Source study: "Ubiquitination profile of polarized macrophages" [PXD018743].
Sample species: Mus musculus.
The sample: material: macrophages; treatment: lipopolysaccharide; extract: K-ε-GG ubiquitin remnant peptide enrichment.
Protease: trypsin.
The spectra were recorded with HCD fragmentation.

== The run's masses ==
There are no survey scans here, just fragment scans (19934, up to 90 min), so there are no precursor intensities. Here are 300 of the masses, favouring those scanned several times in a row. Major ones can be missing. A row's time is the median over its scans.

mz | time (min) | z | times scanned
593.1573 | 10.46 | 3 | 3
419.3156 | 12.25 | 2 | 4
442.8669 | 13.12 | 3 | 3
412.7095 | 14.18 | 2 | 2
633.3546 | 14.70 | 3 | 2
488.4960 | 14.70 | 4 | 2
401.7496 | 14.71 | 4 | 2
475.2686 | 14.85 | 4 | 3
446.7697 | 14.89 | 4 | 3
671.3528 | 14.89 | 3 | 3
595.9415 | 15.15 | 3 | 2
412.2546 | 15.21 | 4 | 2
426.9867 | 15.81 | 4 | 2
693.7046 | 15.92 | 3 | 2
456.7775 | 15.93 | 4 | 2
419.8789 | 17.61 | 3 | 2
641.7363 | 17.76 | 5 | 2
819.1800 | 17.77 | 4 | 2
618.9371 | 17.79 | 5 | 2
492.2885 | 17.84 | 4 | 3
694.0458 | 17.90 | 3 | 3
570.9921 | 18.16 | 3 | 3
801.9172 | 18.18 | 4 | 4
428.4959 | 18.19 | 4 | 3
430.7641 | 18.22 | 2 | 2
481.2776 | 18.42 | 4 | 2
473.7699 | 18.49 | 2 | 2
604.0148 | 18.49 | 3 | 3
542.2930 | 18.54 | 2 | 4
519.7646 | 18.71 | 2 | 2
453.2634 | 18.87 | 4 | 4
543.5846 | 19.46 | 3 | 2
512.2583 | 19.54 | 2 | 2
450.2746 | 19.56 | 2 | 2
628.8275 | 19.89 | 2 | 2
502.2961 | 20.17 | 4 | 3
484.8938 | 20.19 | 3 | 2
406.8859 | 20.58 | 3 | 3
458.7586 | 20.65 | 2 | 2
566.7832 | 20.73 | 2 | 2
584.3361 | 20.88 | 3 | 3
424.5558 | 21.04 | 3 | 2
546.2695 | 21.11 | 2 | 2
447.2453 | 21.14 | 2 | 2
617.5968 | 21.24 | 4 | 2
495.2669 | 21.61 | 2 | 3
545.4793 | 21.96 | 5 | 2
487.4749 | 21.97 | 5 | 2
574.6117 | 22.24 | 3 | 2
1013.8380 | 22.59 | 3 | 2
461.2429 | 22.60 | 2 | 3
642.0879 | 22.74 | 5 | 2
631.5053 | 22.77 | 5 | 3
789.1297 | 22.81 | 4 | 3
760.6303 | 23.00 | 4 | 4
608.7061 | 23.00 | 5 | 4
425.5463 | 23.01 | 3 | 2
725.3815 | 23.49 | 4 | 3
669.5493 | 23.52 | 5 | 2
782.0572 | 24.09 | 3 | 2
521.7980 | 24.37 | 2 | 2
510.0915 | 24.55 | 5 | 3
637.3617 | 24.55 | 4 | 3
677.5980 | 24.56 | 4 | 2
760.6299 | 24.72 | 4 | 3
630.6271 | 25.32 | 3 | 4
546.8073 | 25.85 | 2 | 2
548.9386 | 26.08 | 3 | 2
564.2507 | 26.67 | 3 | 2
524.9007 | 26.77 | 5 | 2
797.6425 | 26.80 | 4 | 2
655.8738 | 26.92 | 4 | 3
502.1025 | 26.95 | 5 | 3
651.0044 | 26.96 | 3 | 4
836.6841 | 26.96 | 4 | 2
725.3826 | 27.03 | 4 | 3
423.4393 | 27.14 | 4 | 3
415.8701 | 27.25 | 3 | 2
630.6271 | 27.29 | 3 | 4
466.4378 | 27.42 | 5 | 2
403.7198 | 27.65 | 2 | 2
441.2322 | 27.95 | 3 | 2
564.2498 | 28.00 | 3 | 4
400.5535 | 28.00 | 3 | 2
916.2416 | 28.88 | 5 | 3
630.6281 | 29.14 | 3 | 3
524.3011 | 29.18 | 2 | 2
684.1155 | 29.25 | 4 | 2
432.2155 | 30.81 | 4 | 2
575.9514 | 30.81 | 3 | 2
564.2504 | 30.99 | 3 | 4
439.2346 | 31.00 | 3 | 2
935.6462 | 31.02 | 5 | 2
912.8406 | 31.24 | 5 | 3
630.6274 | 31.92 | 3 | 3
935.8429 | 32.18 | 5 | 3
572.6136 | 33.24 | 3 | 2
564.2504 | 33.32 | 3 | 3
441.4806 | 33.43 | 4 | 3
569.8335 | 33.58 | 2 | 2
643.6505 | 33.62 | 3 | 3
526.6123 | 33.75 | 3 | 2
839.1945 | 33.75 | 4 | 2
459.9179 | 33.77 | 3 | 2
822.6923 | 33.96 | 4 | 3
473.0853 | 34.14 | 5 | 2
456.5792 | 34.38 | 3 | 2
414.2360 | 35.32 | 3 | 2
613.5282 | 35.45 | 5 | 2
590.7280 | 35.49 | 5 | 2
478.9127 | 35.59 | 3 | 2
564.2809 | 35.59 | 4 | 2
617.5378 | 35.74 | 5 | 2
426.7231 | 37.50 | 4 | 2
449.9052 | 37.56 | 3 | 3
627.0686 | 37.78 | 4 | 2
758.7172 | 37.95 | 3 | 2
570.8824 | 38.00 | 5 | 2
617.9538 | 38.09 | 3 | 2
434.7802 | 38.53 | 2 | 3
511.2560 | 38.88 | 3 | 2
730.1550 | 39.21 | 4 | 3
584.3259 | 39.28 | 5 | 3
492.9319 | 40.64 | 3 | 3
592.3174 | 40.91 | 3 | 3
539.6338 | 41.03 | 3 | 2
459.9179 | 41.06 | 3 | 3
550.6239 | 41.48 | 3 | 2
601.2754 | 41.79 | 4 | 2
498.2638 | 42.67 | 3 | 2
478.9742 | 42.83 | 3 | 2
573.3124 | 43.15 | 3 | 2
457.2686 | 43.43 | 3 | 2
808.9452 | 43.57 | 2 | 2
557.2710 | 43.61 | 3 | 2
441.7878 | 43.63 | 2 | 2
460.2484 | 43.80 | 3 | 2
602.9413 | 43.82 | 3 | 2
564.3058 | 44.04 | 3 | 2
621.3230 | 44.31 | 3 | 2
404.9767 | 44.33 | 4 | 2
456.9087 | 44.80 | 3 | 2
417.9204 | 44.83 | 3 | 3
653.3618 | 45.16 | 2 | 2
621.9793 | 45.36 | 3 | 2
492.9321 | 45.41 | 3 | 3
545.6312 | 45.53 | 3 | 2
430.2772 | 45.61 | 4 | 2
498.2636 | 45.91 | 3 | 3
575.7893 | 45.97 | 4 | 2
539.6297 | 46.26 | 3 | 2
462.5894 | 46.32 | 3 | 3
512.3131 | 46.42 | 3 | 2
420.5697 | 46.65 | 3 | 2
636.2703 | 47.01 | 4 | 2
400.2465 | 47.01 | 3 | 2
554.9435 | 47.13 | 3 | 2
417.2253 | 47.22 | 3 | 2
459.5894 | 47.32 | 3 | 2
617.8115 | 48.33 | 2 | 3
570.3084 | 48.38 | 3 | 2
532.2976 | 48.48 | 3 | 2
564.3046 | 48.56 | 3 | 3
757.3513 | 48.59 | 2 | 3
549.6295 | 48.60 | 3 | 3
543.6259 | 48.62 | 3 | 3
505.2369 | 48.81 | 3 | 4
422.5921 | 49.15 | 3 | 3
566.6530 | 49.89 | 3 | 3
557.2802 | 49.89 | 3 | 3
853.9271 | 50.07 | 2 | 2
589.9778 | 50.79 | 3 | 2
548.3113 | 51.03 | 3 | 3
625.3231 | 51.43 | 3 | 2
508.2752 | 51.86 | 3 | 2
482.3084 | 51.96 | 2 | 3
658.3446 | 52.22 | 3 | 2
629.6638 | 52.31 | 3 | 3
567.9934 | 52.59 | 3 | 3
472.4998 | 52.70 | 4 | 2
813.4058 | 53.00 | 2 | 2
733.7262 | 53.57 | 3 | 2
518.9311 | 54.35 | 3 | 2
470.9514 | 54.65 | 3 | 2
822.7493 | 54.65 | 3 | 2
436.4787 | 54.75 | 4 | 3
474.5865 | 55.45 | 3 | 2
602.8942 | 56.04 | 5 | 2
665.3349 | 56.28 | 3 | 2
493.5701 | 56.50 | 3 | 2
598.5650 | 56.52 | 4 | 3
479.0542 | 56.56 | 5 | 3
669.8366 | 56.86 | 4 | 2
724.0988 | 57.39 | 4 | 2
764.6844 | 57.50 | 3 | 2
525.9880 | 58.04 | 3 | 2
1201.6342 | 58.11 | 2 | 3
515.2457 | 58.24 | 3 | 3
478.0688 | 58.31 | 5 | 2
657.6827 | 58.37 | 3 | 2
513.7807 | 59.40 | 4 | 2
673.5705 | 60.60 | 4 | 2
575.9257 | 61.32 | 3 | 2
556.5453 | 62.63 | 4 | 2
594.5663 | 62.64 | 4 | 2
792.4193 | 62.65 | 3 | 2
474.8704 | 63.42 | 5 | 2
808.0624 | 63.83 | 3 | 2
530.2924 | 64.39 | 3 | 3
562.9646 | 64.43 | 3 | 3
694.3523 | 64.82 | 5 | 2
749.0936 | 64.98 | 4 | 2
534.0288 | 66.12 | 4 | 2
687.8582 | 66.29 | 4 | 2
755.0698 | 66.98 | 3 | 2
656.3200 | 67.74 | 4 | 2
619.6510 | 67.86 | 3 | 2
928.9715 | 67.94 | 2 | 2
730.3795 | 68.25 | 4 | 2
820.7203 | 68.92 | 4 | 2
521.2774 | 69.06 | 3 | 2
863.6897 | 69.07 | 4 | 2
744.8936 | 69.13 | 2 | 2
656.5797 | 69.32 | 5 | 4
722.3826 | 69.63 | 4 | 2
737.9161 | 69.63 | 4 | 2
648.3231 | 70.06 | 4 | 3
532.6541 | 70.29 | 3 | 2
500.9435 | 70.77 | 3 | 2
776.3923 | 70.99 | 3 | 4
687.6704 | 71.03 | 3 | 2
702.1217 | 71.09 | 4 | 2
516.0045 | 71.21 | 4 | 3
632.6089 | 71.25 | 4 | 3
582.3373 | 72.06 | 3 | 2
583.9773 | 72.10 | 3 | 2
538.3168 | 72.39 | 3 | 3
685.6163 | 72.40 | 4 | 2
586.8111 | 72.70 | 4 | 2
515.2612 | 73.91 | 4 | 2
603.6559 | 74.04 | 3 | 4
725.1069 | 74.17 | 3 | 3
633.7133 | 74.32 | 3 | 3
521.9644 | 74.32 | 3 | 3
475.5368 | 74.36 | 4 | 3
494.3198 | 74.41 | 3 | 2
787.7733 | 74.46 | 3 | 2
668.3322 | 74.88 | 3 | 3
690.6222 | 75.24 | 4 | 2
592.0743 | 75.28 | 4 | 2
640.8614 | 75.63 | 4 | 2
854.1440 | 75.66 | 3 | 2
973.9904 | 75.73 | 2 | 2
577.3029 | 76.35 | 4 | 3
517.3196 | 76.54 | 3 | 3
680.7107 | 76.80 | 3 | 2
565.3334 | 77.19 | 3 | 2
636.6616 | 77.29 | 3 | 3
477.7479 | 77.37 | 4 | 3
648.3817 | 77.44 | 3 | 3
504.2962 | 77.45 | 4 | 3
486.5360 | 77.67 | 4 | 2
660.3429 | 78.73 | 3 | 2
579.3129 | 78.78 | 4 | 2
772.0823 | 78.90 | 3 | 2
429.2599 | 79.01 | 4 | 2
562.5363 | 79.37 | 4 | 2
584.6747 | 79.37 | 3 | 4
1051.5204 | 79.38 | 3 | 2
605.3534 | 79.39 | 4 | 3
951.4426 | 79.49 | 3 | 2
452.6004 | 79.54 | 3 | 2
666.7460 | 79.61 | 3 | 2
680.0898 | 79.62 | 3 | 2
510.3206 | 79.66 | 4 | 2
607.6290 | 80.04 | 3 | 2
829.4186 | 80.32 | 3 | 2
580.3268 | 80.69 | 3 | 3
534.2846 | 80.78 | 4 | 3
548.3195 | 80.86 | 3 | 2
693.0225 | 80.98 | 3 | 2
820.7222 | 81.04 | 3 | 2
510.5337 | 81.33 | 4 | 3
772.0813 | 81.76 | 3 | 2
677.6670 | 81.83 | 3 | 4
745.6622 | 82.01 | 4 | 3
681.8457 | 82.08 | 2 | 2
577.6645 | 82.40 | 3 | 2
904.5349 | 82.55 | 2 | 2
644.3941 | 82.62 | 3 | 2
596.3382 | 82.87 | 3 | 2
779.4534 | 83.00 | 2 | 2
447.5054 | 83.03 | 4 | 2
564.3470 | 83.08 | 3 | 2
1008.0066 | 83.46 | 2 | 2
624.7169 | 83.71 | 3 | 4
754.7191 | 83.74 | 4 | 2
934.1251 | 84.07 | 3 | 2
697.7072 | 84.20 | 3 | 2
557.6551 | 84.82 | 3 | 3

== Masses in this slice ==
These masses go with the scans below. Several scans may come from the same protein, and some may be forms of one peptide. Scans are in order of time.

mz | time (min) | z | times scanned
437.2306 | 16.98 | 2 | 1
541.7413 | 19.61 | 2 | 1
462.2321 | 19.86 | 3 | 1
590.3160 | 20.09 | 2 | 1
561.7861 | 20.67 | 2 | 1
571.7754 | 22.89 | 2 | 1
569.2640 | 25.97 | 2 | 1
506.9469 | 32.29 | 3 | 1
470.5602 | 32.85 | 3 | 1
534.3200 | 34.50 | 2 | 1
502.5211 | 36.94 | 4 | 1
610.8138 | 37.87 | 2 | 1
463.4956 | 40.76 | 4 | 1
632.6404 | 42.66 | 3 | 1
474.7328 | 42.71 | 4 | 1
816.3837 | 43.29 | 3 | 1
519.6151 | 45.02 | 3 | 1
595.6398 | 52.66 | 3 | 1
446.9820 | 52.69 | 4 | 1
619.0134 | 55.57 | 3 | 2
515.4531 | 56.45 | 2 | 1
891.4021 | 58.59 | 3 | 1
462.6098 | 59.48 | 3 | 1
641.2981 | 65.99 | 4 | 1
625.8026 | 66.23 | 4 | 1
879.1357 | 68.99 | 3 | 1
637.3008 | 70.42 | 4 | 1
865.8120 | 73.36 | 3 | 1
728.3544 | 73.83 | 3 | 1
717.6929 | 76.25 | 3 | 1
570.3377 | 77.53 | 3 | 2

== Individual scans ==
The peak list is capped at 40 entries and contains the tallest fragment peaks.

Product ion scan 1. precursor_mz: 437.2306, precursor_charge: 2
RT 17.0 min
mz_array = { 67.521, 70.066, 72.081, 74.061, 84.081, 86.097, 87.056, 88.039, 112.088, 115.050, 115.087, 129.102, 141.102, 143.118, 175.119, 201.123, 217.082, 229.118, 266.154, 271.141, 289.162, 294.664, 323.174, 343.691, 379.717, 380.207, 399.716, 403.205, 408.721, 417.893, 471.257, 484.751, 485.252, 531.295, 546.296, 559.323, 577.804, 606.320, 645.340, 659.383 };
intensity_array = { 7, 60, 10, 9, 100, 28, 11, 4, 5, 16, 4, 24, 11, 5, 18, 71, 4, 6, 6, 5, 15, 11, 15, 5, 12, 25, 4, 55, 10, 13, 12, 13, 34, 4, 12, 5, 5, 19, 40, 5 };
Assignments: 86.10 is immonium L/I; 87.06 is immonium N; 88.04 is a1; 112.09 is immonium R-17; 175.12 is y1; 201.12 is a2; 229.12 is b2; 289.16 is y3; 323.17 is y5^2; 379.72 is y6^2; 403.21 is y4; 471.26 is b3; 645.34 is y5
Peptide call: DLK(+114.04)NGGR
Certainty: 85%
Protein: Cyclin-dependent kinase 6 (Cdk6, Q64261)

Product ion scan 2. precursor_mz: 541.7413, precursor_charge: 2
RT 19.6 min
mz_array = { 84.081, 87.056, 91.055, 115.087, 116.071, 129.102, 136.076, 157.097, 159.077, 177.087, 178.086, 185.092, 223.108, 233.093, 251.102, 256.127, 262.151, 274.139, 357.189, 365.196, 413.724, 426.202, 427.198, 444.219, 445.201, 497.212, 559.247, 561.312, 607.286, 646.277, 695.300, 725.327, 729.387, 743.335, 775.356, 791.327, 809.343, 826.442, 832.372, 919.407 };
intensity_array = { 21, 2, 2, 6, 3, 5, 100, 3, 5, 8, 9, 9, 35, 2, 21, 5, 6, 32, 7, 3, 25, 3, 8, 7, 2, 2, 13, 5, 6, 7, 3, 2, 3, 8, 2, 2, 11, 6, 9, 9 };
Assignments: 136.08 is immonium Y; 157.10 is int(PS-28); 159.08 is y2-18; 177.09 is y2; 185.09 is int(PS); 223.11 is a2; 233.09 is b2-18; 251.10 is b2; 256.13 is y3-18; 274.14 is y3; 357.19 is int(GGK(+114.04)); 444.22 is int(SGGK(+114.04)); 445.20 is int(K(+114.04)SD); 497.21 is b9^2; 607.29 is b5; 775.36 is y7; 791.33 is b7-18; 809.34 is b7; 832.37 is y8; 919.41 is y9
Peptide call: YSGGK(+114.04)SDPSA
Certainty: 99%
Protein: Glutamate--cysteine ligase catalytic subunit (Gclc, P97494)

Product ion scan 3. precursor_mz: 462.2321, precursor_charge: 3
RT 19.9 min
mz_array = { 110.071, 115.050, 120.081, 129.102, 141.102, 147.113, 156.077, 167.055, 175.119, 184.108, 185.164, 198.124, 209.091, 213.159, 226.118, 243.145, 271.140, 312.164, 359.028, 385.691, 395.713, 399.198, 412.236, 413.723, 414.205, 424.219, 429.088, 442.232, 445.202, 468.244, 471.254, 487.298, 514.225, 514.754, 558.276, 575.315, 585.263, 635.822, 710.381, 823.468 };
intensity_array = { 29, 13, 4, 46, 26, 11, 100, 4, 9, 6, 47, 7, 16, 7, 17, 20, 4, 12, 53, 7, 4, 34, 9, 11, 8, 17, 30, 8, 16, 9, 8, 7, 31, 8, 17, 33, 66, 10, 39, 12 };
Assignments: 110.07 is immonium H; 156.08 is y1; 226.12 is b2-17; 243.15 is b2; 312.16 is y3; 399.20 is y4; 414.21 is y7^2; 424.22 is y11^3; 445.20 is b4; 471.25 is int(DLK(+114.04)); 514.23 is y5; 585.26 is y6; 635.82 is y11^2
Peptide call: NKSDLK(+114.04)ADSGVH
Certainty: 99%
Protein: Histone deacetylase complex subunit SAP30 (Sap30, O88574)

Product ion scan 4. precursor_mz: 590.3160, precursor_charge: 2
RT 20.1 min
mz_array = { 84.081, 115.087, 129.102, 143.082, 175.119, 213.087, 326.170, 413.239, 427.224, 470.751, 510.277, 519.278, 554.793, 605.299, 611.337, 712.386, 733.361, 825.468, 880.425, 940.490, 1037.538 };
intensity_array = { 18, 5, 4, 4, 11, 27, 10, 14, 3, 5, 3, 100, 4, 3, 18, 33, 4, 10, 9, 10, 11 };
Assignments: 115.09 is a2; 143.08 is b2; 175.12 is y1; 213.09 is int(PD); 326.17 is int(PDI); 413.24 is y6^2; 470.75 is y7^2; 510.28 is y8-18^2; 519.28 is y8^2; 554.79 is y9^2; 611.34 is y4; 712.39 is y5; 825.47 is y6; 940.49 is y7
Peptide call: AAPDITGHK(+114.04)R
Certainty: 99%
Protein: Neuroplastin (Nptn, P97300)

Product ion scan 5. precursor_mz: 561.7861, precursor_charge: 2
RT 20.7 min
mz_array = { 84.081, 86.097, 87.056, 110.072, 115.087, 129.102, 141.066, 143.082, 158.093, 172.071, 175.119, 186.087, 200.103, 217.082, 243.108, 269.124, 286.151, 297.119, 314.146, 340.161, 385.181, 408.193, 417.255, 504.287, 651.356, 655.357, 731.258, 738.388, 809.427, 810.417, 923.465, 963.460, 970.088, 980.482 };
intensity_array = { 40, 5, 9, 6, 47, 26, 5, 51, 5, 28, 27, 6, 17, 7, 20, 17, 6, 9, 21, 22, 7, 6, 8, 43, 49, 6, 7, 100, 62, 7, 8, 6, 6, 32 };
Assignments: 87.06 is immonium N; 115.09 is a2; 143.08 is b2; 158.09 is y1-17; 172.07 is int(GN); 175.12 is y1; 186.09 is int(NA); 200.10 is b3; 243.11 is int(AGN); 286.15 is a4; 297.12 is b4-17; 314.15 is b4; 385.18 is b5; 417.26 is y2; 504.29 is y3; 651.36 is y4; 738.39 is y5; 809.43 is y6; 923.47 is y7; 963.46 is y8-17; 980.48 is y8
Peptide call: AAGNASFSK(+114.04)R
Certainty: 99%
Protein: Histone deacetylase complex subunit SAP30 (Sap30, O88574)

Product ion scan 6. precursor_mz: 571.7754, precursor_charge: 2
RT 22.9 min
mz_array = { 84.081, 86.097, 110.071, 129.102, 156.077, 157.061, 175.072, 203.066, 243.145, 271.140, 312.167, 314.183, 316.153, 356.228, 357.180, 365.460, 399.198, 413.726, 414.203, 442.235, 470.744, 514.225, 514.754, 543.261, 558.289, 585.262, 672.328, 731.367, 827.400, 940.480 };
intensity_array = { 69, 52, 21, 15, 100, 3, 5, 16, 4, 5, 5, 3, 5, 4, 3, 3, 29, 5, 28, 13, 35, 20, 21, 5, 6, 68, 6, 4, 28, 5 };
Against scan 3, this peptide measures about 242.14 Da lighter. Shared peaks include scan 3's y1, y3, y4, y5, y6 and y7^2. Shifted by that mass: scan 3's b4 to 203.07 (b2 here).
Assignments: 86.10 is immonium L/I; 110.07 is immonium H; 156.08 is y1; 175.07 is a2; 203.07 is b2; 312.17 is y3; 314.18 is int(K(+114.04)A); 316.15 is b3; 356.23 is int(LK(+114.04)); 399.20 is y4; 414.20 is y7^2; 470.74 is y8^2; 514.23 is y5; 558.29 is b4; 585.26 is y6; 827.40 is y7; 940.48 is y8
Peptide call: SDLK(+114.04)ADSGVH
Certainty: 99%
Protein: Histone deacetylase complex subunit SAP30 (Sap30, O88574)

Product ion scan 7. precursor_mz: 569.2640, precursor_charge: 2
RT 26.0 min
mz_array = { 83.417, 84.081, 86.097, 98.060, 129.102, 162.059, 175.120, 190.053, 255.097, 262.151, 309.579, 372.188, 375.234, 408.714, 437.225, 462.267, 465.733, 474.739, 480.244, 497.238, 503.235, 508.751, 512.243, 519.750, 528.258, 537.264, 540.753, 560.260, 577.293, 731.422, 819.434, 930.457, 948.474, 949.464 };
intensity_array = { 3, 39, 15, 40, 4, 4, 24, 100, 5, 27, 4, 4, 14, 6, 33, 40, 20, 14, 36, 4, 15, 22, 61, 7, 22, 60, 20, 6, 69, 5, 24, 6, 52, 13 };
Assignments: 86.10 is immonium L/I; 162.06 is a1; 175.12 is y1; 190.05 is b1; 255.10 is b2-64; 262.15 is y2; 372.19 is int(EK(+114.04)); 375.23 is y3; 462.27 is y4; 465.73 is y7-18^2; 474.74 is y7^2; 497.24 is b3-64; 537.26 is parent-64^2; 560.26 is parent-18^2; 577.29 is y5; 819.43 is y6; 930.46 is y7-18; 948.47 is y7
Peptide call: (+42.01)-M(+15.99)EK(+114.04)DSLSR
Certainty: 99%
Protein: Cyclin-dependent kinase 6 (Cdk6, Q64261)

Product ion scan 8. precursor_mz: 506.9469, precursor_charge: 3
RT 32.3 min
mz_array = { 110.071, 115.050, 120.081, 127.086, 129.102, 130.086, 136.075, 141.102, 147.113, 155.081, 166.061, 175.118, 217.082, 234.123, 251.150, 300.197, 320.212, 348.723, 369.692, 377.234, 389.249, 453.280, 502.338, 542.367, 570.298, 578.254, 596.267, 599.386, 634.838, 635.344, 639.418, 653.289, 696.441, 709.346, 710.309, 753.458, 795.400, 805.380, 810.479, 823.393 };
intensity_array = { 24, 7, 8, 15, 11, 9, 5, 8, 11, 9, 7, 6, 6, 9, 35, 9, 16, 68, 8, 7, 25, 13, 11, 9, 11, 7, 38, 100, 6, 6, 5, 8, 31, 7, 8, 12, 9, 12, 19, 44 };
Assignments: 110.07 is immonium H; 115.05 is int(GG); 127.09 is int(GP-28); 129.10 is y1-18; 130.09 is y1-17; 147.11 is y1; 155.08 is int(GP); 217.08 is int(SE); 251.15 is b2; 300.20 is y4^2; 348.72 is y5^2; 377.23 is y6^2; 389.25 is y2; 453.28 is int(PLK(+114.04)); 502.34 is y3; 578.25 is b5-18; 596.27 is b5; 599.39 is y4; 696.44 is y5; 709.35 is b6; 753.46 is y6; 795.40 is a8; 805.38 is b8-18; 810.48 is y7; 823.39 is b8
Peptide call: LHSEELGGPPLK(+114.04)K
Certainty: 99%
Protein: NGFI-A-binding protein 2 (Nab2, Q61127)

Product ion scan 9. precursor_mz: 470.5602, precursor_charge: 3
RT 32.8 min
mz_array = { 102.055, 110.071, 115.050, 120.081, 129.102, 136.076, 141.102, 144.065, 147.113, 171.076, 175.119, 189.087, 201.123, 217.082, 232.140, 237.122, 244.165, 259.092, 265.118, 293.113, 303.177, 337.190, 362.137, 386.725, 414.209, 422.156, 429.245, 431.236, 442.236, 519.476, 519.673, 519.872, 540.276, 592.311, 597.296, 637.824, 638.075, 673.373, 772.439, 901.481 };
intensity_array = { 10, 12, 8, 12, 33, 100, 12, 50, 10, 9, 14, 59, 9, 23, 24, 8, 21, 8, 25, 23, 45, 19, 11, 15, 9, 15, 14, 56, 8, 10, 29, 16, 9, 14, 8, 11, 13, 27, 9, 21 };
Assignments: 102.06 is immonium E; 136.08 is immonium Y; 175.12 is y1; 189.09 is a2; 217.08 is b2; 232.14 is y2; 237.12 is int(TY-28); 259.09 is int(EE); 265.12 is int(TY); 293.11 is int(YE); 303.18 is y3; 337.19 is y5^2; 362.14 is b3-18; 386.73 is y6^2; 414.21 is y4-17; 422.16 is int(YEE); 431.24 is y4; 442.24 is y7-18^2; 597.30 is y9^2; 673.37 is y5; 772.44 is y6; 901.48 is y7
Peptide call: DTYEEVK(+114.04)QAGR
Certainty: 99%
Protein: Ethanolamine-phosphate cytidylyltransferase (Pcyt2, Q922E4)

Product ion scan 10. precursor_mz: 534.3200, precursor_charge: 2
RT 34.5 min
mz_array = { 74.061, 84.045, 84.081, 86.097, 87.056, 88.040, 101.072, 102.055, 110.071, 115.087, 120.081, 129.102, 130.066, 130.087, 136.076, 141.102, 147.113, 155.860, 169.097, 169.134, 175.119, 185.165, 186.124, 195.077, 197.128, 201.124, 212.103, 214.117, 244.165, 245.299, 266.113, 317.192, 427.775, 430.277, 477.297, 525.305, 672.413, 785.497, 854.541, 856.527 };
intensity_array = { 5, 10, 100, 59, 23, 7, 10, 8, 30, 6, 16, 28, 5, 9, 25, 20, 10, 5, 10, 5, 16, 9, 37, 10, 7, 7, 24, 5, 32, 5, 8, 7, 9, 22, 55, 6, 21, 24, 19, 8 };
Assignments: 86.10 is immonium L/I; 87.06 is a1; 175.12 is y1; 195.08 is b2-17; 212.10 is b2; 266.11 is b3-17; 317.19 is y3; 430.28 is y4; 477.30 is y8^2; 672.41 is y5; 785.50 is y6; 856.53 is y7
Peptide call: NPALK(+114.04)LAAR
Certainty: 99%
Protein: Neurochondrin (Ncdn, Q9Z0E0)

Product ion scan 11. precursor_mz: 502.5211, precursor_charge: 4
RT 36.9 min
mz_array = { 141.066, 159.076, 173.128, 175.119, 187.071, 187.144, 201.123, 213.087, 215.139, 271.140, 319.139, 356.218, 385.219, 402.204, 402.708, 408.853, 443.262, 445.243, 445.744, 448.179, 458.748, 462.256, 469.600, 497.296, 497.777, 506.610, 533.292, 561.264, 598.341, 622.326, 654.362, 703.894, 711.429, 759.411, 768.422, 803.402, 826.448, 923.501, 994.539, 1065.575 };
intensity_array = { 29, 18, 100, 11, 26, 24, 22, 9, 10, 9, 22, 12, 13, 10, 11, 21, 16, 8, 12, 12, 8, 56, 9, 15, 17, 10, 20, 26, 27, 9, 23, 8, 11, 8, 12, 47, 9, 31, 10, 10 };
Assignments: 159.08 is a2; 175.12 is y1; 187.07 is b2; 187.14 is int(TI-28); 213.09 is int(PD); 215.14 is int(TI); 356.22 is y6^2; 385.22 is int(K(+114.04)AA); 462.26 is y8^2; 469.60 is y12^3; 497.30 is y4; 497.78 is y9^2; 533.29 is y10^2; 598.34 is y5; 654.36 is y11^2; 703.89 is y12^2; 711.43 is y6; 759.41 is y13-18^2; 768.42 is y13^2; 826.45 is y7; 923.50 is y8; 994.54 is y9; 1065.58 is y10
Peptide call: AN(+0.98)ATIEVK(+114.04)AAPDITGHKR
Certainty: 90%
Protein: Neuroplastin (Nptn, P97300)

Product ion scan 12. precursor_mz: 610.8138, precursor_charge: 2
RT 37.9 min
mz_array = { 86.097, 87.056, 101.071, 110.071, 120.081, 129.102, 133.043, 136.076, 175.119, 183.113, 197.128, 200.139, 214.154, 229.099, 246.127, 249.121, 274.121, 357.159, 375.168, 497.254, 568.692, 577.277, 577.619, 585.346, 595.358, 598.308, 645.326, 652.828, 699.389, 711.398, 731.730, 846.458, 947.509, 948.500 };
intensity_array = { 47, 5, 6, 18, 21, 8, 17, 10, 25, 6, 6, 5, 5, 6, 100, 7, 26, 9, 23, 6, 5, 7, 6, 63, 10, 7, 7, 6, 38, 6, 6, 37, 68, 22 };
Assignments: 86.10 is immonium L/I; 87.06 is immonium N; 120.08 is immonium F; 133.04 is a1; 175.12 is y1; 246.13 is a2; 249.12 is int(TF); 274.12 is b2; 357.16 is b3-18; 375.17 is b3; 585.35 is y4; 699.39 is y5; 846.46 is y6; 947.51 is y7
Peptide call: C(+57.02)LTFNPAK(+114.04)R
Certainty: 99%
Protein: Cyclin-dependent kinase 6 (Cdk6, Q64261)

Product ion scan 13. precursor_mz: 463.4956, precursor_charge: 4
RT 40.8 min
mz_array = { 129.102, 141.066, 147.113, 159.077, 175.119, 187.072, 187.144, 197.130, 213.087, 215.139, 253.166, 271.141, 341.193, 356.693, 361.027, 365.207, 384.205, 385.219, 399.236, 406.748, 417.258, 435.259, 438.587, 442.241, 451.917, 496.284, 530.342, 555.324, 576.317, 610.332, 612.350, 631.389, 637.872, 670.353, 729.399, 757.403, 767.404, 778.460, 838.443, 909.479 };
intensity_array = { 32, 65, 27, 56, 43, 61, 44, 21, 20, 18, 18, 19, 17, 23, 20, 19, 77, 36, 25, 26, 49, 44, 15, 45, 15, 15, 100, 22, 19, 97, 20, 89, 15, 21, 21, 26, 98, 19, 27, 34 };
Against scan 11, the neutral mass is about 156.10 Da lighter. Shared peaks include scan 11's b2. Moved by the same mass: that scan's y4 to 341.19 (y3 here), y5 to 442.24 (y4 here), y6 to 555.32 (y5 here), y7 to 670.35 (y6 here), y8 to 767.40 (y7 here).
Assignments: 129.10 is y1-18; 147.11 is y1; 159.08 is a2; 187.07 is b2; 341.19 is y3; 384.21 is y7^2; 385.22 is int(K(+114.04)AA); 442.24 is y4; 555.32 is y5; 576.32 is y10^2; 670.35 is y6; 767.40 is y7; 838.44 is y8; 909.48 is y9
Peptide call: AN(+0.98)ATIEVK(+114.04)AAPDITGHK
Certainty: 90%
Protein: Neuroplastin (Nptn, P97300)

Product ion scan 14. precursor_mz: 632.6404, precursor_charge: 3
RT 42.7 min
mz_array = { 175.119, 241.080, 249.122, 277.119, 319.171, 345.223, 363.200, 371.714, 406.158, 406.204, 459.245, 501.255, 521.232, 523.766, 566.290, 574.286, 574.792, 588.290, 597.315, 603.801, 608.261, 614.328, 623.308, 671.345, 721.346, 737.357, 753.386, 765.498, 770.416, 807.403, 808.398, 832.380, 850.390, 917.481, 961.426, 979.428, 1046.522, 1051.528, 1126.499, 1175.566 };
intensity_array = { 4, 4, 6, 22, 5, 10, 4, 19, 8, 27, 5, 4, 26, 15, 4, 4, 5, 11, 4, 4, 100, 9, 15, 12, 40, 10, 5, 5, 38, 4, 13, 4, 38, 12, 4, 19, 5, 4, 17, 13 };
Assignments: 175.12 is y1; 249.12 is int(FE-28); 277.12 is int(FE); 319.17 is y3; 406.16 is int(FEE); 406.20 is y4; 459.25 is b7^2; 521.23 is y5; 523.77 is b8^2; 588.29 is b9^2; 608.26 is y6; 614.33 is b4; 671.35 is b5; 721.35 is y7; 753.39 is b6-17; 770.42 is b6; 832.38 is y8-18; 850.39 is y8; 917.48 is b7; 961.43 is y9-18; 979.43 is y9; 1046.52 is b8; 1126.50 is y10; 1175.57 is b9
Peptide call: K(+114.04)KENGVFEEISN(+0.98)SSGR
Certainty: 90%
Protein: Neuroplastin (Nptn, P97300)

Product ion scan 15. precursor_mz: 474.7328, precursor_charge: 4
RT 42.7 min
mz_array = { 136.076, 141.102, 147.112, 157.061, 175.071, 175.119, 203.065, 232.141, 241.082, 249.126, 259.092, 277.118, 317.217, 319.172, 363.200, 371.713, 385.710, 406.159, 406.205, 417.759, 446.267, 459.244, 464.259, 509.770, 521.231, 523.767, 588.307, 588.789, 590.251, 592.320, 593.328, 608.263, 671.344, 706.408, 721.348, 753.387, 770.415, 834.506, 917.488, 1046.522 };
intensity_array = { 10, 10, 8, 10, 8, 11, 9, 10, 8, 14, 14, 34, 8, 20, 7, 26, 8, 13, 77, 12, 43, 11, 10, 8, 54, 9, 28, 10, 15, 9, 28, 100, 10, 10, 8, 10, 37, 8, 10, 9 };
Same neutral mass as scan 14, in a different charge state and at about the same time. Recurring here: scan 14's b8, b8^2, y1, y3, y4, y5, y6 and y7.
Assignments: 157.06 is int(SS-18); 175.07 is int(SS); 175.12 is y1; 203.07 is int(SN(+0.98)); 232.14 is y2; 241.08 is int(EE-18); 259.09 is int(EE); 277.12 is int(FE); 319.17 is y3; 385.71 is b6^2; 406.16 is int(FEE); 406.21 is y4; 459.24 is b7^2; 521.23 is y5; 523.77 is b8^2; 590.25 is y6-18; 608.26 is y6; 671.34 is b5; 721.35 is y7; 753.39 is b6-17; 770.42 is b6; 917.49 is b7; 1046.52 is b8
Peptide call: K(+114.04)KENGVFEEISN(+0.98)SSGR
Certainty: 90%
Protein: Neuroplastin (Nptn, P97300)

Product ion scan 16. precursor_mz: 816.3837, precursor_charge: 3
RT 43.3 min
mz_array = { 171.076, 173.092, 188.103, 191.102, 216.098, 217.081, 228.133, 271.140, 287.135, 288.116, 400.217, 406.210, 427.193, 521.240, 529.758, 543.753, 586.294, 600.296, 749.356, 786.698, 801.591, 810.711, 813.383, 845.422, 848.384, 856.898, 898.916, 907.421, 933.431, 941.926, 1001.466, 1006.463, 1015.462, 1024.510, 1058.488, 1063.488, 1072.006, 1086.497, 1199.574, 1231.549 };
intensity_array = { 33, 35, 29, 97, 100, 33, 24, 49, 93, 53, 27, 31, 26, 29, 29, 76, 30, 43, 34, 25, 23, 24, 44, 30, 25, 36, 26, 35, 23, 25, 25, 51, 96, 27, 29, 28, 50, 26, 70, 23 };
Assignments: 173.09 is y2-18; 188.10 is int(QS-28); 191.10 is y2; 216.10 is int(QS); 217.08 is int(SE); 228.13 is int(NL); 287.14 is y3-18; 288.12 is y3-17; 400.22 is y4-18; 406.21 is b2; 427.19 is int(PSNQ); 521.24 is b3; 543.75 is b8^2; 600.30 is b9^2; 749.36 is b12^2; 810.71 is parent-17^3; 813.38 is b13^2; 848.38 is b14-17^2; 856.90 is b14^2; 898.92 is b15-17^2; 907.42 is b15^2; 933.43 is y9-17; 941.93 is b16-18^2; 1006.46 is b17-18^2; 1015.46 is b17^2; 1063.49 is b18-17^2; 1072.01 is b18^2; 1086.50 is b8; 1199.57 is b9; 1231.55 is y12-17
Peptide call: YK(+114.04)DNLNSHLPSNQSTSELNTA
Certainty: 99%
Protein: Cyclin-dependent kinase 6 (Cdk6, Q64261)

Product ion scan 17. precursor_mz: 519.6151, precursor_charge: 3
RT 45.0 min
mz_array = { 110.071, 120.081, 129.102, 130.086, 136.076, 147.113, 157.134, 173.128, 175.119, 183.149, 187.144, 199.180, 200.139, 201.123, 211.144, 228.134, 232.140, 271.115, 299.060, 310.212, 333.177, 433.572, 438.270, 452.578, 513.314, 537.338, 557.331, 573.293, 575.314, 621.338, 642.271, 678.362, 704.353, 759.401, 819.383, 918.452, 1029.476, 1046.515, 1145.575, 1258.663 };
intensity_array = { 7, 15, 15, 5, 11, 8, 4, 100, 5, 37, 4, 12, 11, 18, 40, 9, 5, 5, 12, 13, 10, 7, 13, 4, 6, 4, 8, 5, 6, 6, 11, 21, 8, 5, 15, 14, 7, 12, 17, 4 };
Assignments: 129.10 is y1-18; 130.09 is y1-17; 147.11 is y1; 200.14 is a2; 228.13 is b2; 573.29 is y8^2; 1145.58 is y8; 1258.66 is y9
Peptide call: NIAIQQELEK(+114.04)EK
Certainty: 55%
Protein: STAM-binding protein (Stambp, Q9CQ26), if the peptide is right

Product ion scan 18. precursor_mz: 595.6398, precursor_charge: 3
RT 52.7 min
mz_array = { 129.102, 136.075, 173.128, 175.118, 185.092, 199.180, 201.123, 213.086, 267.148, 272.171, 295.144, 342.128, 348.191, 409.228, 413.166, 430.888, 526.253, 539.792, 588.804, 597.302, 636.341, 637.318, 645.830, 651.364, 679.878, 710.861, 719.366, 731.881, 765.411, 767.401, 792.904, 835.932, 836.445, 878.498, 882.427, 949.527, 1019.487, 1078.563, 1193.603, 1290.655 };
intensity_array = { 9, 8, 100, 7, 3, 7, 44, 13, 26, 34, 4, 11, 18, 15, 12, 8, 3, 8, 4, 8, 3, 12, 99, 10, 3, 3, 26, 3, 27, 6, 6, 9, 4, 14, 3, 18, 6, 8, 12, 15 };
Assignments: 173.13 is a2; 175.12 is y1; 185.09 is int(PD-28); 201.12 is b2; 213.09 is int(PD); 267.15 is int(FF-28); 272.17 is y2; 295.14 is int(FF); 342.13 is int(PDE); 348.19 is b3; 409.23 is y3; 413.17 is int(PDEA); 526.25 is int(PDEAI); 539.79 is y8^2; 597.30 is y9^2; 637.32 is y10-17^2; 645.83 is y10^2; 651.36 is y4; 710.86 is y11-17^2; 719.37 is y11^2; 765.41 is y5; 792.90 is y12^2; 878.50 is y6; 949.53 is y7; 1078.56 is y8; 1193.60 is y9; 1290.66 is y10
Peptide call: SLFFPDEAINK(+114.04)HPR
Certainty: 99%
Protein: Glutamate--cysteine ligase catalytic subunit (Gclc, P97494)

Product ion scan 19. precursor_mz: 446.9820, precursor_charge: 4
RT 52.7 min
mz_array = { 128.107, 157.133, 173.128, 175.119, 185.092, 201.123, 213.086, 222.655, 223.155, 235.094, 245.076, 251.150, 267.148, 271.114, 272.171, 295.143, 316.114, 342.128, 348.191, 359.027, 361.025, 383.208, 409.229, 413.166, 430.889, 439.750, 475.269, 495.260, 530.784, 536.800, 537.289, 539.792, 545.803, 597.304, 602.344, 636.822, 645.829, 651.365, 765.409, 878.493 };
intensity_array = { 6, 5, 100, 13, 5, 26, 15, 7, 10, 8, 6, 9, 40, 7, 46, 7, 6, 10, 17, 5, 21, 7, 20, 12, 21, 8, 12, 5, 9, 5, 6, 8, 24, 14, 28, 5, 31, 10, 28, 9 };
The same neutral mass as scan 18, in a different charge state and at about the same time. The peaks in common include scan 18's y2, y3, y4, y5, y6, y8^2, y9^2 and y10^2.
Assignments: 173.13 is a2; 175.12 is y1; 185.09 is int(PD-28); 201.12 is b2; 213.09 is int(PD); 245.08 is int(DE); 267.15 is int(FF-28); 272.17 is y2; 295.14 is int(FF); 316.11 is int(DEA); 342.13 is int(PDE); 348.19 is b3; 383.21 is y5^2; 409.23 is y3; 413.17 is int(PDEA); 430.89 is y10^3; 439.75 is y6^2; 475.27 is y7^2; 495.26 is b4; 530.78 is y8-18^2; 539.79 is y8^2; 597.30 is y9^2; 636.82 is y10-18^2; 645.83 is y10^2; 651.37 is y4; 765.41 is y5; 878.49 is y6
Peptide call: SLFFPDEAINK(+114.04)HPR
Certainty: 99%
Protein: Glutamate--cysteine ligase catalytic subunit (Gclc, P97494)

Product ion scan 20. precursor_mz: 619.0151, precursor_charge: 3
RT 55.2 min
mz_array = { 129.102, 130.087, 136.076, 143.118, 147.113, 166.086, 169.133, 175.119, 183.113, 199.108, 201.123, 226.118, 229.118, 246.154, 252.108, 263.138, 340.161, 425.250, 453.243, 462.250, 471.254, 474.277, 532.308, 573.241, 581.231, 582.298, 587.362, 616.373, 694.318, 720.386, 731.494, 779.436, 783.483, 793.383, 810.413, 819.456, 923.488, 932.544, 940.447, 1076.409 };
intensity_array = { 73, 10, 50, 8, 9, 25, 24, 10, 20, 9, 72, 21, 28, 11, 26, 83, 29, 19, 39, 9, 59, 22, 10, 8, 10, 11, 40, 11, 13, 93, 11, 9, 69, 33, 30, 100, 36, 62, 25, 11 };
Assignments: 129.10 is y1-18; 130.09 is y1-17; 147.11 is y1; 201.12 is a2; 226.12 is int(PQ); 229.12 is b2; 340.16 is int(PQN); 453.24 is b3-18; 462.25 is b7^2; 471.25 is b3; 532.31 is y5; 582.30 is int(K(+114.04)PQN); 720.39 is y7; 793.38 is b6-17; 810.41 is b6; 819.46 is y8; 923.49 is b7; 932.54 is y9
Peptide call: DLK(+114.04)PQNILVTSSGQIK
Certainty: 99%
Protein: Cyclin-dependent kinase 6 (Cdk6, Q64261)

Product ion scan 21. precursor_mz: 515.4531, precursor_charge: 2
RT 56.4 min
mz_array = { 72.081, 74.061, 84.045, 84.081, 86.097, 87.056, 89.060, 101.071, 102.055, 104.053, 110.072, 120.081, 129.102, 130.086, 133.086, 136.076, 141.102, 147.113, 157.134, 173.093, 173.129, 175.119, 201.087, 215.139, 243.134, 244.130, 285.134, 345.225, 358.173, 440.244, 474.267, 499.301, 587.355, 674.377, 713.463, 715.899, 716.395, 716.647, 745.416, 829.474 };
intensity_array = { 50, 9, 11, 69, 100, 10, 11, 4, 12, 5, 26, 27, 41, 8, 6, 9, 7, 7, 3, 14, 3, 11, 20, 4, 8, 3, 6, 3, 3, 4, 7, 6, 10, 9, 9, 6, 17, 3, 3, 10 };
Assignments: no ion series assigned
Peptide call: unidentified

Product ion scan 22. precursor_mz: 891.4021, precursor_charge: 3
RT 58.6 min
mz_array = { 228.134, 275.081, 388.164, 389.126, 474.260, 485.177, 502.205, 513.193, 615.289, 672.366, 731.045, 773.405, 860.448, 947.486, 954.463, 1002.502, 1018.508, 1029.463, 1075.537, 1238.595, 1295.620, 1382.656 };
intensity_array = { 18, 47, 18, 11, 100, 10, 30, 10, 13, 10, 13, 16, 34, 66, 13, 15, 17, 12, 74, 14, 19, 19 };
Assignments: 228.13 is b2; 275.08 is int(NC(+57.02)); 388.16 is b3; 389.13 is int(NC(+57.02)N); 474.26 is y4; 485.18 is b4-17; 502.21 is b4; 615.29 is b5; 773.41 is y6; 860.45 is y7; 947.49 is y8; 1018.51 is y9; 1029.46 is y18^2; 1075.54 is y10; 1238.60 is y11; 1295.62 is y12; 1382.66 is y13
Peptide call: INC(+57.02)NIFSYDYSGYGASSGK(+114.04)PTEK
Certainty: 99%
Protein: Alpha/beta hydrolase domain-containing protein 17B (Abhd17b, Q7M759)

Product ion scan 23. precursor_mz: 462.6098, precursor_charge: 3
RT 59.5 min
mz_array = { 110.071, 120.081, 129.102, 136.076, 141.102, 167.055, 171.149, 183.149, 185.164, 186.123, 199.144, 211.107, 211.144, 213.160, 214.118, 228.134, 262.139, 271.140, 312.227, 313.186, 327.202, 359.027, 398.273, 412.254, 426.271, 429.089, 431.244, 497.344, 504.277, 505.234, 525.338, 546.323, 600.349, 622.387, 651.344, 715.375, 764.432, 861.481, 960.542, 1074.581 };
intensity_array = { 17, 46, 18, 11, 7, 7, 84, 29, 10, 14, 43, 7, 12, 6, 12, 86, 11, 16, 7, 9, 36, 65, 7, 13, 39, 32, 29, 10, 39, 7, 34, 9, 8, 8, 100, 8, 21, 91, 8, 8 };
Assignments: 120.08 is immonium F; 129.10 is y1-18; 171.15 is a2; 183.15 is int(PI-28); 185.16 is int(VI-28); 186.12 is int(NV-28); 199.14 is b2; 211.14 is int(PI); 213.16 is int(VI); 214.12 is int(NV); 228.13 is int(IN); 262.14 is y2; 312.23 is b3; 327.20 is int(VIN); 398.27 is a4; 426.27 is b4; 431.24 is y6^2; 497.34 is a5; 504.28 is y3; 525.34 is b5; 600.35 is int(PIFK(+114.04)); 622.39 is b6; 651.34 is y4; 715.38 is int(PIFK(+114.04)D); 764.43 is y5; 861.48 is y6; 960.54 is y7
Peptide call: VVINVPIFK(+114.04)DK
Certainty: 99%
Protein: Glutamate--cysteine ligase catalytic subunit (Gclc, P97494)

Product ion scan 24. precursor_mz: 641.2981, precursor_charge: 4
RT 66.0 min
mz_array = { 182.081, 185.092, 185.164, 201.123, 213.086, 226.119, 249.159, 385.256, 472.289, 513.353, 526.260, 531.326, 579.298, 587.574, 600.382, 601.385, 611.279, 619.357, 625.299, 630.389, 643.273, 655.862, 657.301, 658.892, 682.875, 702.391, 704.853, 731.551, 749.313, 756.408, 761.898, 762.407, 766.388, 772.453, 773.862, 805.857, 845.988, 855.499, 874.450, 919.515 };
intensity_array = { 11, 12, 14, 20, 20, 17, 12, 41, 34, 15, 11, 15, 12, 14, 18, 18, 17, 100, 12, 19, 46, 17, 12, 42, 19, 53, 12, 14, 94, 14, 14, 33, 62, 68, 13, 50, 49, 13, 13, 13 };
Assignments: 185.09 is b2; 213.09 is int(PD); 226.12 is int(QP); 385.26 is y3; 472.29 is y4; 619.36 is y5; 625.30 is parent-64^4; 643.27 is b11^2; 702.39 is y6-64; 749.31 is b13^2; 766.39 is y6; 805.86 is b14^2
Peptide call: SPFHSM(+31.99)LHMGQPDLWM(+15.99)FSPIR
Certainty: 20%
Alternative assignments: SPFHSMLHM(+31.99)GQPDLWM(+15.99)FSPIR [20%]
Protein: Putative phospholipase B-like 2 (Plbd2, Q3TCN2), if the peptide is right

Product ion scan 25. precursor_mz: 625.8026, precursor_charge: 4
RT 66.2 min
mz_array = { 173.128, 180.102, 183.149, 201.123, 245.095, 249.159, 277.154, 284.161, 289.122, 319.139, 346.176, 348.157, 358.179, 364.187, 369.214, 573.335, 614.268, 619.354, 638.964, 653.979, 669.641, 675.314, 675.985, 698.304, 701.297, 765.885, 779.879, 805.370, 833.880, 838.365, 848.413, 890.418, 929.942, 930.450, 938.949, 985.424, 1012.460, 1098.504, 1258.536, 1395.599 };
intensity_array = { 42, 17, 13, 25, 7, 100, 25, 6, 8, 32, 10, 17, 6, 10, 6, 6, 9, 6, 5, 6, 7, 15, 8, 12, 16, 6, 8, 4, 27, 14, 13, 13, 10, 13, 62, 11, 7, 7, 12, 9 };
Assignments: 173.13 is int(LS-28); 201.12 is int(LS); 245.10 is int(M(+15.99)P); 249.16 is a2; 277.15 is b2; 319.14 is y2; 346.18 is b3-18; 348.16 is int(SIM(+15.99)); 358.18 is int(IM(+15.99)P); 364.19 is b3; 369.21 is int(PLGT); 614.27 is y5; 619.35 is int(PLGTIH); 675.31 is y17^3; 698.30 is y11^2; 701.30 is y6; 805.37 is y13^2; 833.88 is y14^2; 838.37 is y7; 890.42 is y15^2; 929.94 is y16-18^2; 930.45 is y16-18^2 M+1; 938.95 is y16^2; 985.42 is y8; 1012.46 is y17^2; 1098.50 is y9; 1258.54 is y10; 1395.60 is y11
Peptide call: YLSIM(+15.99)PLGTIHC(+57.02)IFHSTGHHY
Certainty: 99%
Protein: Oxysterol-binding protein 1 (Osbp, Q3B7Z2)

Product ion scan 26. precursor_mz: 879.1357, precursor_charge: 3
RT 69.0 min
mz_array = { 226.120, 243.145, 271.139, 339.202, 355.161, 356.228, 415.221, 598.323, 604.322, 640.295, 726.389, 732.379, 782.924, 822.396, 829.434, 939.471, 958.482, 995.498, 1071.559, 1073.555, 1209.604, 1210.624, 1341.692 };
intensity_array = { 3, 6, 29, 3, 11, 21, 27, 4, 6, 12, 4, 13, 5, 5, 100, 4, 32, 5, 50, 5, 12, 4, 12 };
Assignments: 226.12 is int(PGA); 271.14 is int(VGN); 339.20 is b2-17; 355.16 is int(PEQ); 356.23 is b2; 415.22 is y9^2; 598.32 is b10^2; 604.32 is y6; 640.30 is int(PEQLGD); 732.38 is y8; 782.92 is b14^2; 829.43 is y9; 958.48 is y10; 1071.56 is y11; 1341.69 is y14
Peptide call: LK(+114.04)PEQLGDISVGNVLEPGAGAVMAR
Certainty: 90%
Protein: 3-ketoacyl-CoA thiolase A, peroxisomal (Acaa1a, Q921H8)

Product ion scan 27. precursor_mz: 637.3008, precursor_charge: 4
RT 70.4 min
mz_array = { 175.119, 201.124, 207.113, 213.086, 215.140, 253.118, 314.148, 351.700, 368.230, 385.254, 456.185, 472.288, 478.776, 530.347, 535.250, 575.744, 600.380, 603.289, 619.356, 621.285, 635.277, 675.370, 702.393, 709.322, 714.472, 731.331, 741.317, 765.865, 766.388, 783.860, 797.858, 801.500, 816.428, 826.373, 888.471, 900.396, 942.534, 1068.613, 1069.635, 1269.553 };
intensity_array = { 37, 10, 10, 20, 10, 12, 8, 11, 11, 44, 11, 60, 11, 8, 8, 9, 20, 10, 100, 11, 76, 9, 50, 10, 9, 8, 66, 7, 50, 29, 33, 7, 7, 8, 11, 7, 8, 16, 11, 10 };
Assignments: 175.12 is y1; 213.09 is int(PD); 314.15 is b3-18; 368.23 is y3-17; 385.25 is y3; 472.29 is y4; 619.36 is y5; 635.28 is b11^2; 702.39 is y6-64; 741.32 is b13^2; 766.39 is y6; 797.86 is b14^2; 888.47 is y7-64; 1269.55 is b11
Peptide call: SPFHSM(+15.99)LHMGQPDLWM(+15.99)FSPIR
Certainty: 45%
Alternative assignments: SPFHSMLHM(+15.99)GQPDLWM(+15.99)FSPIR [45%]
Protein: Putative phospholipase B-like 2 (Plbd2, Q3TCN2)

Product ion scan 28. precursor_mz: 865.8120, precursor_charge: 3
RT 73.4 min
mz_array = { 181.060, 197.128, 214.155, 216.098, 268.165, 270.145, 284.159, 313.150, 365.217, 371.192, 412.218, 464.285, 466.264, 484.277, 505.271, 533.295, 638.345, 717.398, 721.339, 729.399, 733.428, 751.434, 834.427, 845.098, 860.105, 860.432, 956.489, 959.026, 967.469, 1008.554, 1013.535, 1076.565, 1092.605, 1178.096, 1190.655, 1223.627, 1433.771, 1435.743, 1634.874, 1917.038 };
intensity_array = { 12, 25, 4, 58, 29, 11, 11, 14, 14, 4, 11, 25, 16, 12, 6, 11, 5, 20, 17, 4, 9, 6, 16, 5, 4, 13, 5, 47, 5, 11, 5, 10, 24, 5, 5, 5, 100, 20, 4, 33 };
Assignments: 197.13 is int(PV); 216.10 is b2; 268.17 is int(VPA); 284.16 is int(PVS); 313.15 is b3; 365.22 is int(PVPA); 371.19 is int(PVSS); 412.22 is b4; 464.29 is int(PVPAV); 484.28 is int(PVSSI); 505.27 is y5; 717.40 is y12^2; 721.34 is y7; 834.43 is y8; 959.03 is y17^2; 1008.55 is y18^2; 1076.57 is y9; 1092.61 is y20^2; 1190.66 is y22^2; 1223.63 is y10; 1433.77 is y12; 1917.04 is y17
Peptide call: SQPVPAVPVSSIPLFK(+114.04)ISETAGTR
Certainty: 90%
Protein: NGFI-A-binding protein 2 (Nab2, Q61127)

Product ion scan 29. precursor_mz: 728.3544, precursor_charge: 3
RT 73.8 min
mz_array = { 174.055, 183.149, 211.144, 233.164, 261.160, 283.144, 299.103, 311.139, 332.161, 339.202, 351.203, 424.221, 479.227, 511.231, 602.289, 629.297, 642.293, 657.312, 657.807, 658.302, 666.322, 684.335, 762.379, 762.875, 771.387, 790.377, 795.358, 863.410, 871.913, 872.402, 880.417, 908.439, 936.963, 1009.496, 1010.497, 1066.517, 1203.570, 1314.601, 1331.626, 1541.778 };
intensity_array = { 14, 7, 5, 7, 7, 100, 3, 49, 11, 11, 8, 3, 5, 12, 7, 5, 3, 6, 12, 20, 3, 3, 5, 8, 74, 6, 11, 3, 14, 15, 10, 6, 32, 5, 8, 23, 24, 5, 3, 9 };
Assignments: 183.15 is int(PL-28); 211.14 is int(PL); 233.16 is int(FL-28); 261.16 is int(FL); 283.14 is a2; 311.14 is b2; 332.16 is int(LW(+31.99)); 339.20 is int(PLQ); 351.20 is y3; 424.22 is b3; 479.23 is int(FLW(+31.99)); 511.23 is y4; 602.29 is y10^2; 629.30 is b10-18^2; 642.29 is b4; 657.31 is y11-18^2; 657.81 is y11-17^2; 658.30 is y5; 666.32 is y11^2; 762.38 is y13-18^2; 762.88 is y13-17^2; 771.39 is y13^2; 795.36 is y6; 871.91 is y14-17^2; 880.42 is y14^2; 908.44 is y7; 936.96 is y15^2; 1009.50 is y8; 1010.50 is y16^2; 1066.52 is y9; 1203.57 is y10; 1314.60 is y11-17; 1331.63 is y11; 1541.78 is y13
Peptide call: YFLW(+31.99)PLQHGTLHFC(+57.02)GFK
Certainty: 90%
Protein: Ribosyldihydronicotinamide dehydrogenase [quinone] (Nqo2, Q9JI75)

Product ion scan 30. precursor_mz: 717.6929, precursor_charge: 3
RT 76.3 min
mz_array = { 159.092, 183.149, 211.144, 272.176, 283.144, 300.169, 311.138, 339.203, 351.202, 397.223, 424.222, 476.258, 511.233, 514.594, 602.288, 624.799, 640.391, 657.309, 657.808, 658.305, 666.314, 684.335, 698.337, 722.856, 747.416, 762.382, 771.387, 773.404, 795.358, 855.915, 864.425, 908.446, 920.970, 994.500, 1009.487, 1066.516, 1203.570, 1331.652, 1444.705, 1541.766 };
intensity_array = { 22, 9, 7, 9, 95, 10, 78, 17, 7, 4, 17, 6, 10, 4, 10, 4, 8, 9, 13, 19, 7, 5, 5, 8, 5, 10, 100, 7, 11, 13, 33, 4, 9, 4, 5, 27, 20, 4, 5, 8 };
Compared with scan 29, this peptide measures about 31.98 Da lighter. The peaks in common include scan 29's y7, y8, y9, y10, y10^2, y11^2, y13 and y13^2. Moved by the same mass, divided by the ion's charge: that scan's y14^2 to 864.43, y15^2 to 920.97, y16^2 to 994.50.
Assignments: 159.09 is immonium W; 183.15 is int(PL-28); 211.14 is int(PL); 272.18 is int(LW-28); 283.14 is a2; 300.17 is int(LW); 311.14 is b2; 339.20 is int(PLQ); 351.20 is y3; 397.22 is int(LWP); 424.22 is b3; 476.26 is int(PLQH); 511.23 is y4; 602.29 is y10^2; 657.31 is y11-18^2; 657.81 is y11-17^2; 658.31 is y5; 666.31 is y11^2; 722.86 is y12^2; 762.38 is y13-18^2; 771.39 is y13^2; 795.36 is y6; 855.92 is y14-17^2; 864.43 is y14^2; 908.45 is y7; 920.97 is y15^2; 994.50 is y16^2; 1009.49 is y8; 1066.52 is y9; 1203.57 is y10; 1444.71 is y12; 1541.77 is y13
Peptide call: YFLWPLQHGTLHFC(+57.02)GFK
Certainty: 99%
Protein: Ribosyldihydronicotinamide dehydrogenase [quinone] (Nqo2, Q9JI75)

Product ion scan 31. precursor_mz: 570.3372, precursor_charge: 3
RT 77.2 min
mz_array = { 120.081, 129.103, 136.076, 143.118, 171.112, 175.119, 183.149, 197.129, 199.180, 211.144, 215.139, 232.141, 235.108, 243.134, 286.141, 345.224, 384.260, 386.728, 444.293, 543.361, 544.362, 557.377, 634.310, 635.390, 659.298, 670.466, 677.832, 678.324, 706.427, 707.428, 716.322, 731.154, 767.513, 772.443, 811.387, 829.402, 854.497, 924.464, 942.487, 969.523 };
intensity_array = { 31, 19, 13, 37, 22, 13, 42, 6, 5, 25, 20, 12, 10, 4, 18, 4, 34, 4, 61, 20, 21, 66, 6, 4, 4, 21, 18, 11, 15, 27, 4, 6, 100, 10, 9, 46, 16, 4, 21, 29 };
Assignments: 143.12 is int(LG-28); 171.11 is int(LG); 175.12 is y1; 183.15 is int(LP-28); 211.14 is int(LP); 215.14 is int(EL-28); 243.13 is int(EL); 384.26 is y7^2; 444.29 is y4; 557.38 is y5; 659.30 is b5; 670.47 is y6; 767.51 is y7; 811.39 is b7-18; 829.40 is b7; 942.49 is b8
Peptide call: SK(+114.04)AEELGLPILGVLR
Certainty: 99%
Protein: 3-ketoacyl-CoA thiolase A, peroxisomal (Acaa1a, Q921H8) (or a close relative)

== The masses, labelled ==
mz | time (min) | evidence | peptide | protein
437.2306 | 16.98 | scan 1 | DLK(+114.04)NGGR | Cdk6
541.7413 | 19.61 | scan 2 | YSGGK(+114.04)SDPSA | Gclc
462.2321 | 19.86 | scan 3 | NKSDLK(+114.04)ADSGVH | Sap30
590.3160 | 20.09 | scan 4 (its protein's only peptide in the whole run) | AAPDITGHK(+114.04)R | Nptn (rests on one peptide)
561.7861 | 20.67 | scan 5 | AAGNASFSK(+114.04)R | Sap30
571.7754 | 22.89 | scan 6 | SDLK(+114.04)ADSGVH | Sap30
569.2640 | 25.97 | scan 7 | (+42.01)-M(+15.99)EK(+114.04)DSLSR | Cdk6
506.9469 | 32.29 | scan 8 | LHSEELGGPPLK(+114.04)K | Nab2
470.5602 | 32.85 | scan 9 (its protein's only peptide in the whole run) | DTYEEVK(+114.04)QAGR | Pcyt2 (rests on one peptide)
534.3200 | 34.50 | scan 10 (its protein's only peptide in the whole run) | NPALK(+114.04)LAAR | Ncdn (rests on one peptide)
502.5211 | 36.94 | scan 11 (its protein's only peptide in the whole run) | AN(+0.98)ATIEVK(+114.04)AAPDITGHKR | Nptn (rests on one peptide)
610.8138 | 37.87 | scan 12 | C(+57.02)LTFNPAK(+114.04)R | Cdk6
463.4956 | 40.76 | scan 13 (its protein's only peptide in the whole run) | AN(+0.98)ATIEVK(+114.04)AAPDITGHK | Nptn (rests on one peptide)
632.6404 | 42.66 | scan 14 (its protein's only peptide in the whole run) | K(+114.04)KENGVFEEISN(+0.98)SSGR | Nptn (rests on one peptide)
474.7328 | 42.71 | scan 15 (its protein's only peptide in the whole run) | K(+114.04)KENGVFEEISN(+0.98)SSGR | Nptn (rests on one peptide)
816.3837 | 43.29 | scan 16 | YK(+114.04)DNLNSHLPSNQSTSELNTA | Cdk6
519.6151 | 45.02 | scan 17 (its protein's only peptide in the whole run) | NIAIQQELEK(+114.04)EK (uncertain) | Stambp, if the peptide is right (rests on one peptide)
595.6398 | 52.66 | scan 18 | SLFFPDEAINK(+114.04)HPR | Gclc
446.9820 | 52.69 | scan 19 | SLFFPDEAINK(+114.04)HPR | Gclc
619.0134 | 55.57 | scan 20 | DLK(+114.04)PQNILVTSSGQIK | Cdk6
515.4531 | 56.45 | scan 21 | unlabelled | -
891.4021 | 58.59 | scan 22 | INC(+57.02)NIFSYDYSGYGASSGK(+114.04)PTEK | Abhd17b
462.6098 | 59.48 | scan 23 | VVINVPIFK(+114.04)DK | Gclc
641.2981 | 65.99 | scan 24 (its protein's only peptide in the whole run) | SPFHSM(+31.99)LHMGQPDLWM(+15.99)FSPIR (only a guess) | Plbd2, if the peptide is right (rests on one peptide)
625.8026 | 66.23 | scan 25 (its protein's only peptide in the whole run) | YLSIM(+15.99)PLGTIHC(+57.02)IFHSTGHHY | Osbp (rests on one peptide)
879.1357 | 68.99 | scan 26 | LK(+114.04)PEQLGDISVGNVLEPGAGAVMAR | Acaa1a
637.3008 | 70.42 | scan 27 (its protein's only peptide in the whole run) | SPFHSM(+15.99)LHMGQPDLWM(+15.99)FSPIR (site uncertain) | Plbd2 (rests on one peptide)
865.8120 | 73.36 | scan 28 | SQPVPAVPVSSIPLFK(+114.04)ISETAGTR | Nab2
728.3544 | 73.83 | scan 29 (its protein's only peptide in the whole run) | YFLW(+31.99)PLQHGTLHFC(+57.02)GFK | Nqo2 (rests on one peptide)
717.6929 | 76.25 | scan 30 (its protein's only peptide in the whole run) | YFLWPLQHGTLHFC(+57.02)GFK | Nqo2 (rests on one peptide)
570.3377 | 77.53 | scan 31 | SK(+114.04)AEELGLPILGVLR | Acaa1a (or a close relative)

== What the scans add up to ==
- Scans 1, 7, 12, 16 and 20: 5 peptides of Cyclin-dependent kinase 6 (Cdk6, Q64261). These scans cover residues 1-8, 32-38, 145-160, 280-288 and 306-326 of its 326 residues.
- Scans 2, 18, 19 and 23: 3 peptides of Glutamate--cysteine ligase catalytic subunit (Gclc, P97494). These scans cover residues 172-185, 201-211 and 628-637 of its 637 residues.
- Scans 3, 5 and 6: 3 peptides of Histone deacetylase complex subunit SAP30 (Sap30, O88574). These scans cover residues 79-88 and 209-220 of its 220 residues.
- Scans 4, 11, 13, 14 and 15: 4 peptides of Neuroplastin (Nptn, P97300). These scans cover residues 227-244 and 272-287 of its 397 residues.
- Scans 8 and 28: 2 peptides of NGFI-A-binding protein 2 (Nab2, Q61127). These scans cover residues 114-137 and 365-377 of its 525 residues.
- Scans 26 and 31: 2 peptides of 3-ketoacyl-CoA thiolase A, peroxisomal (Acaa1a, Q921H8). These scans cover residues 78-102 and 291-305 of its 424 residues. 1 of the peptides could also come from a close relative.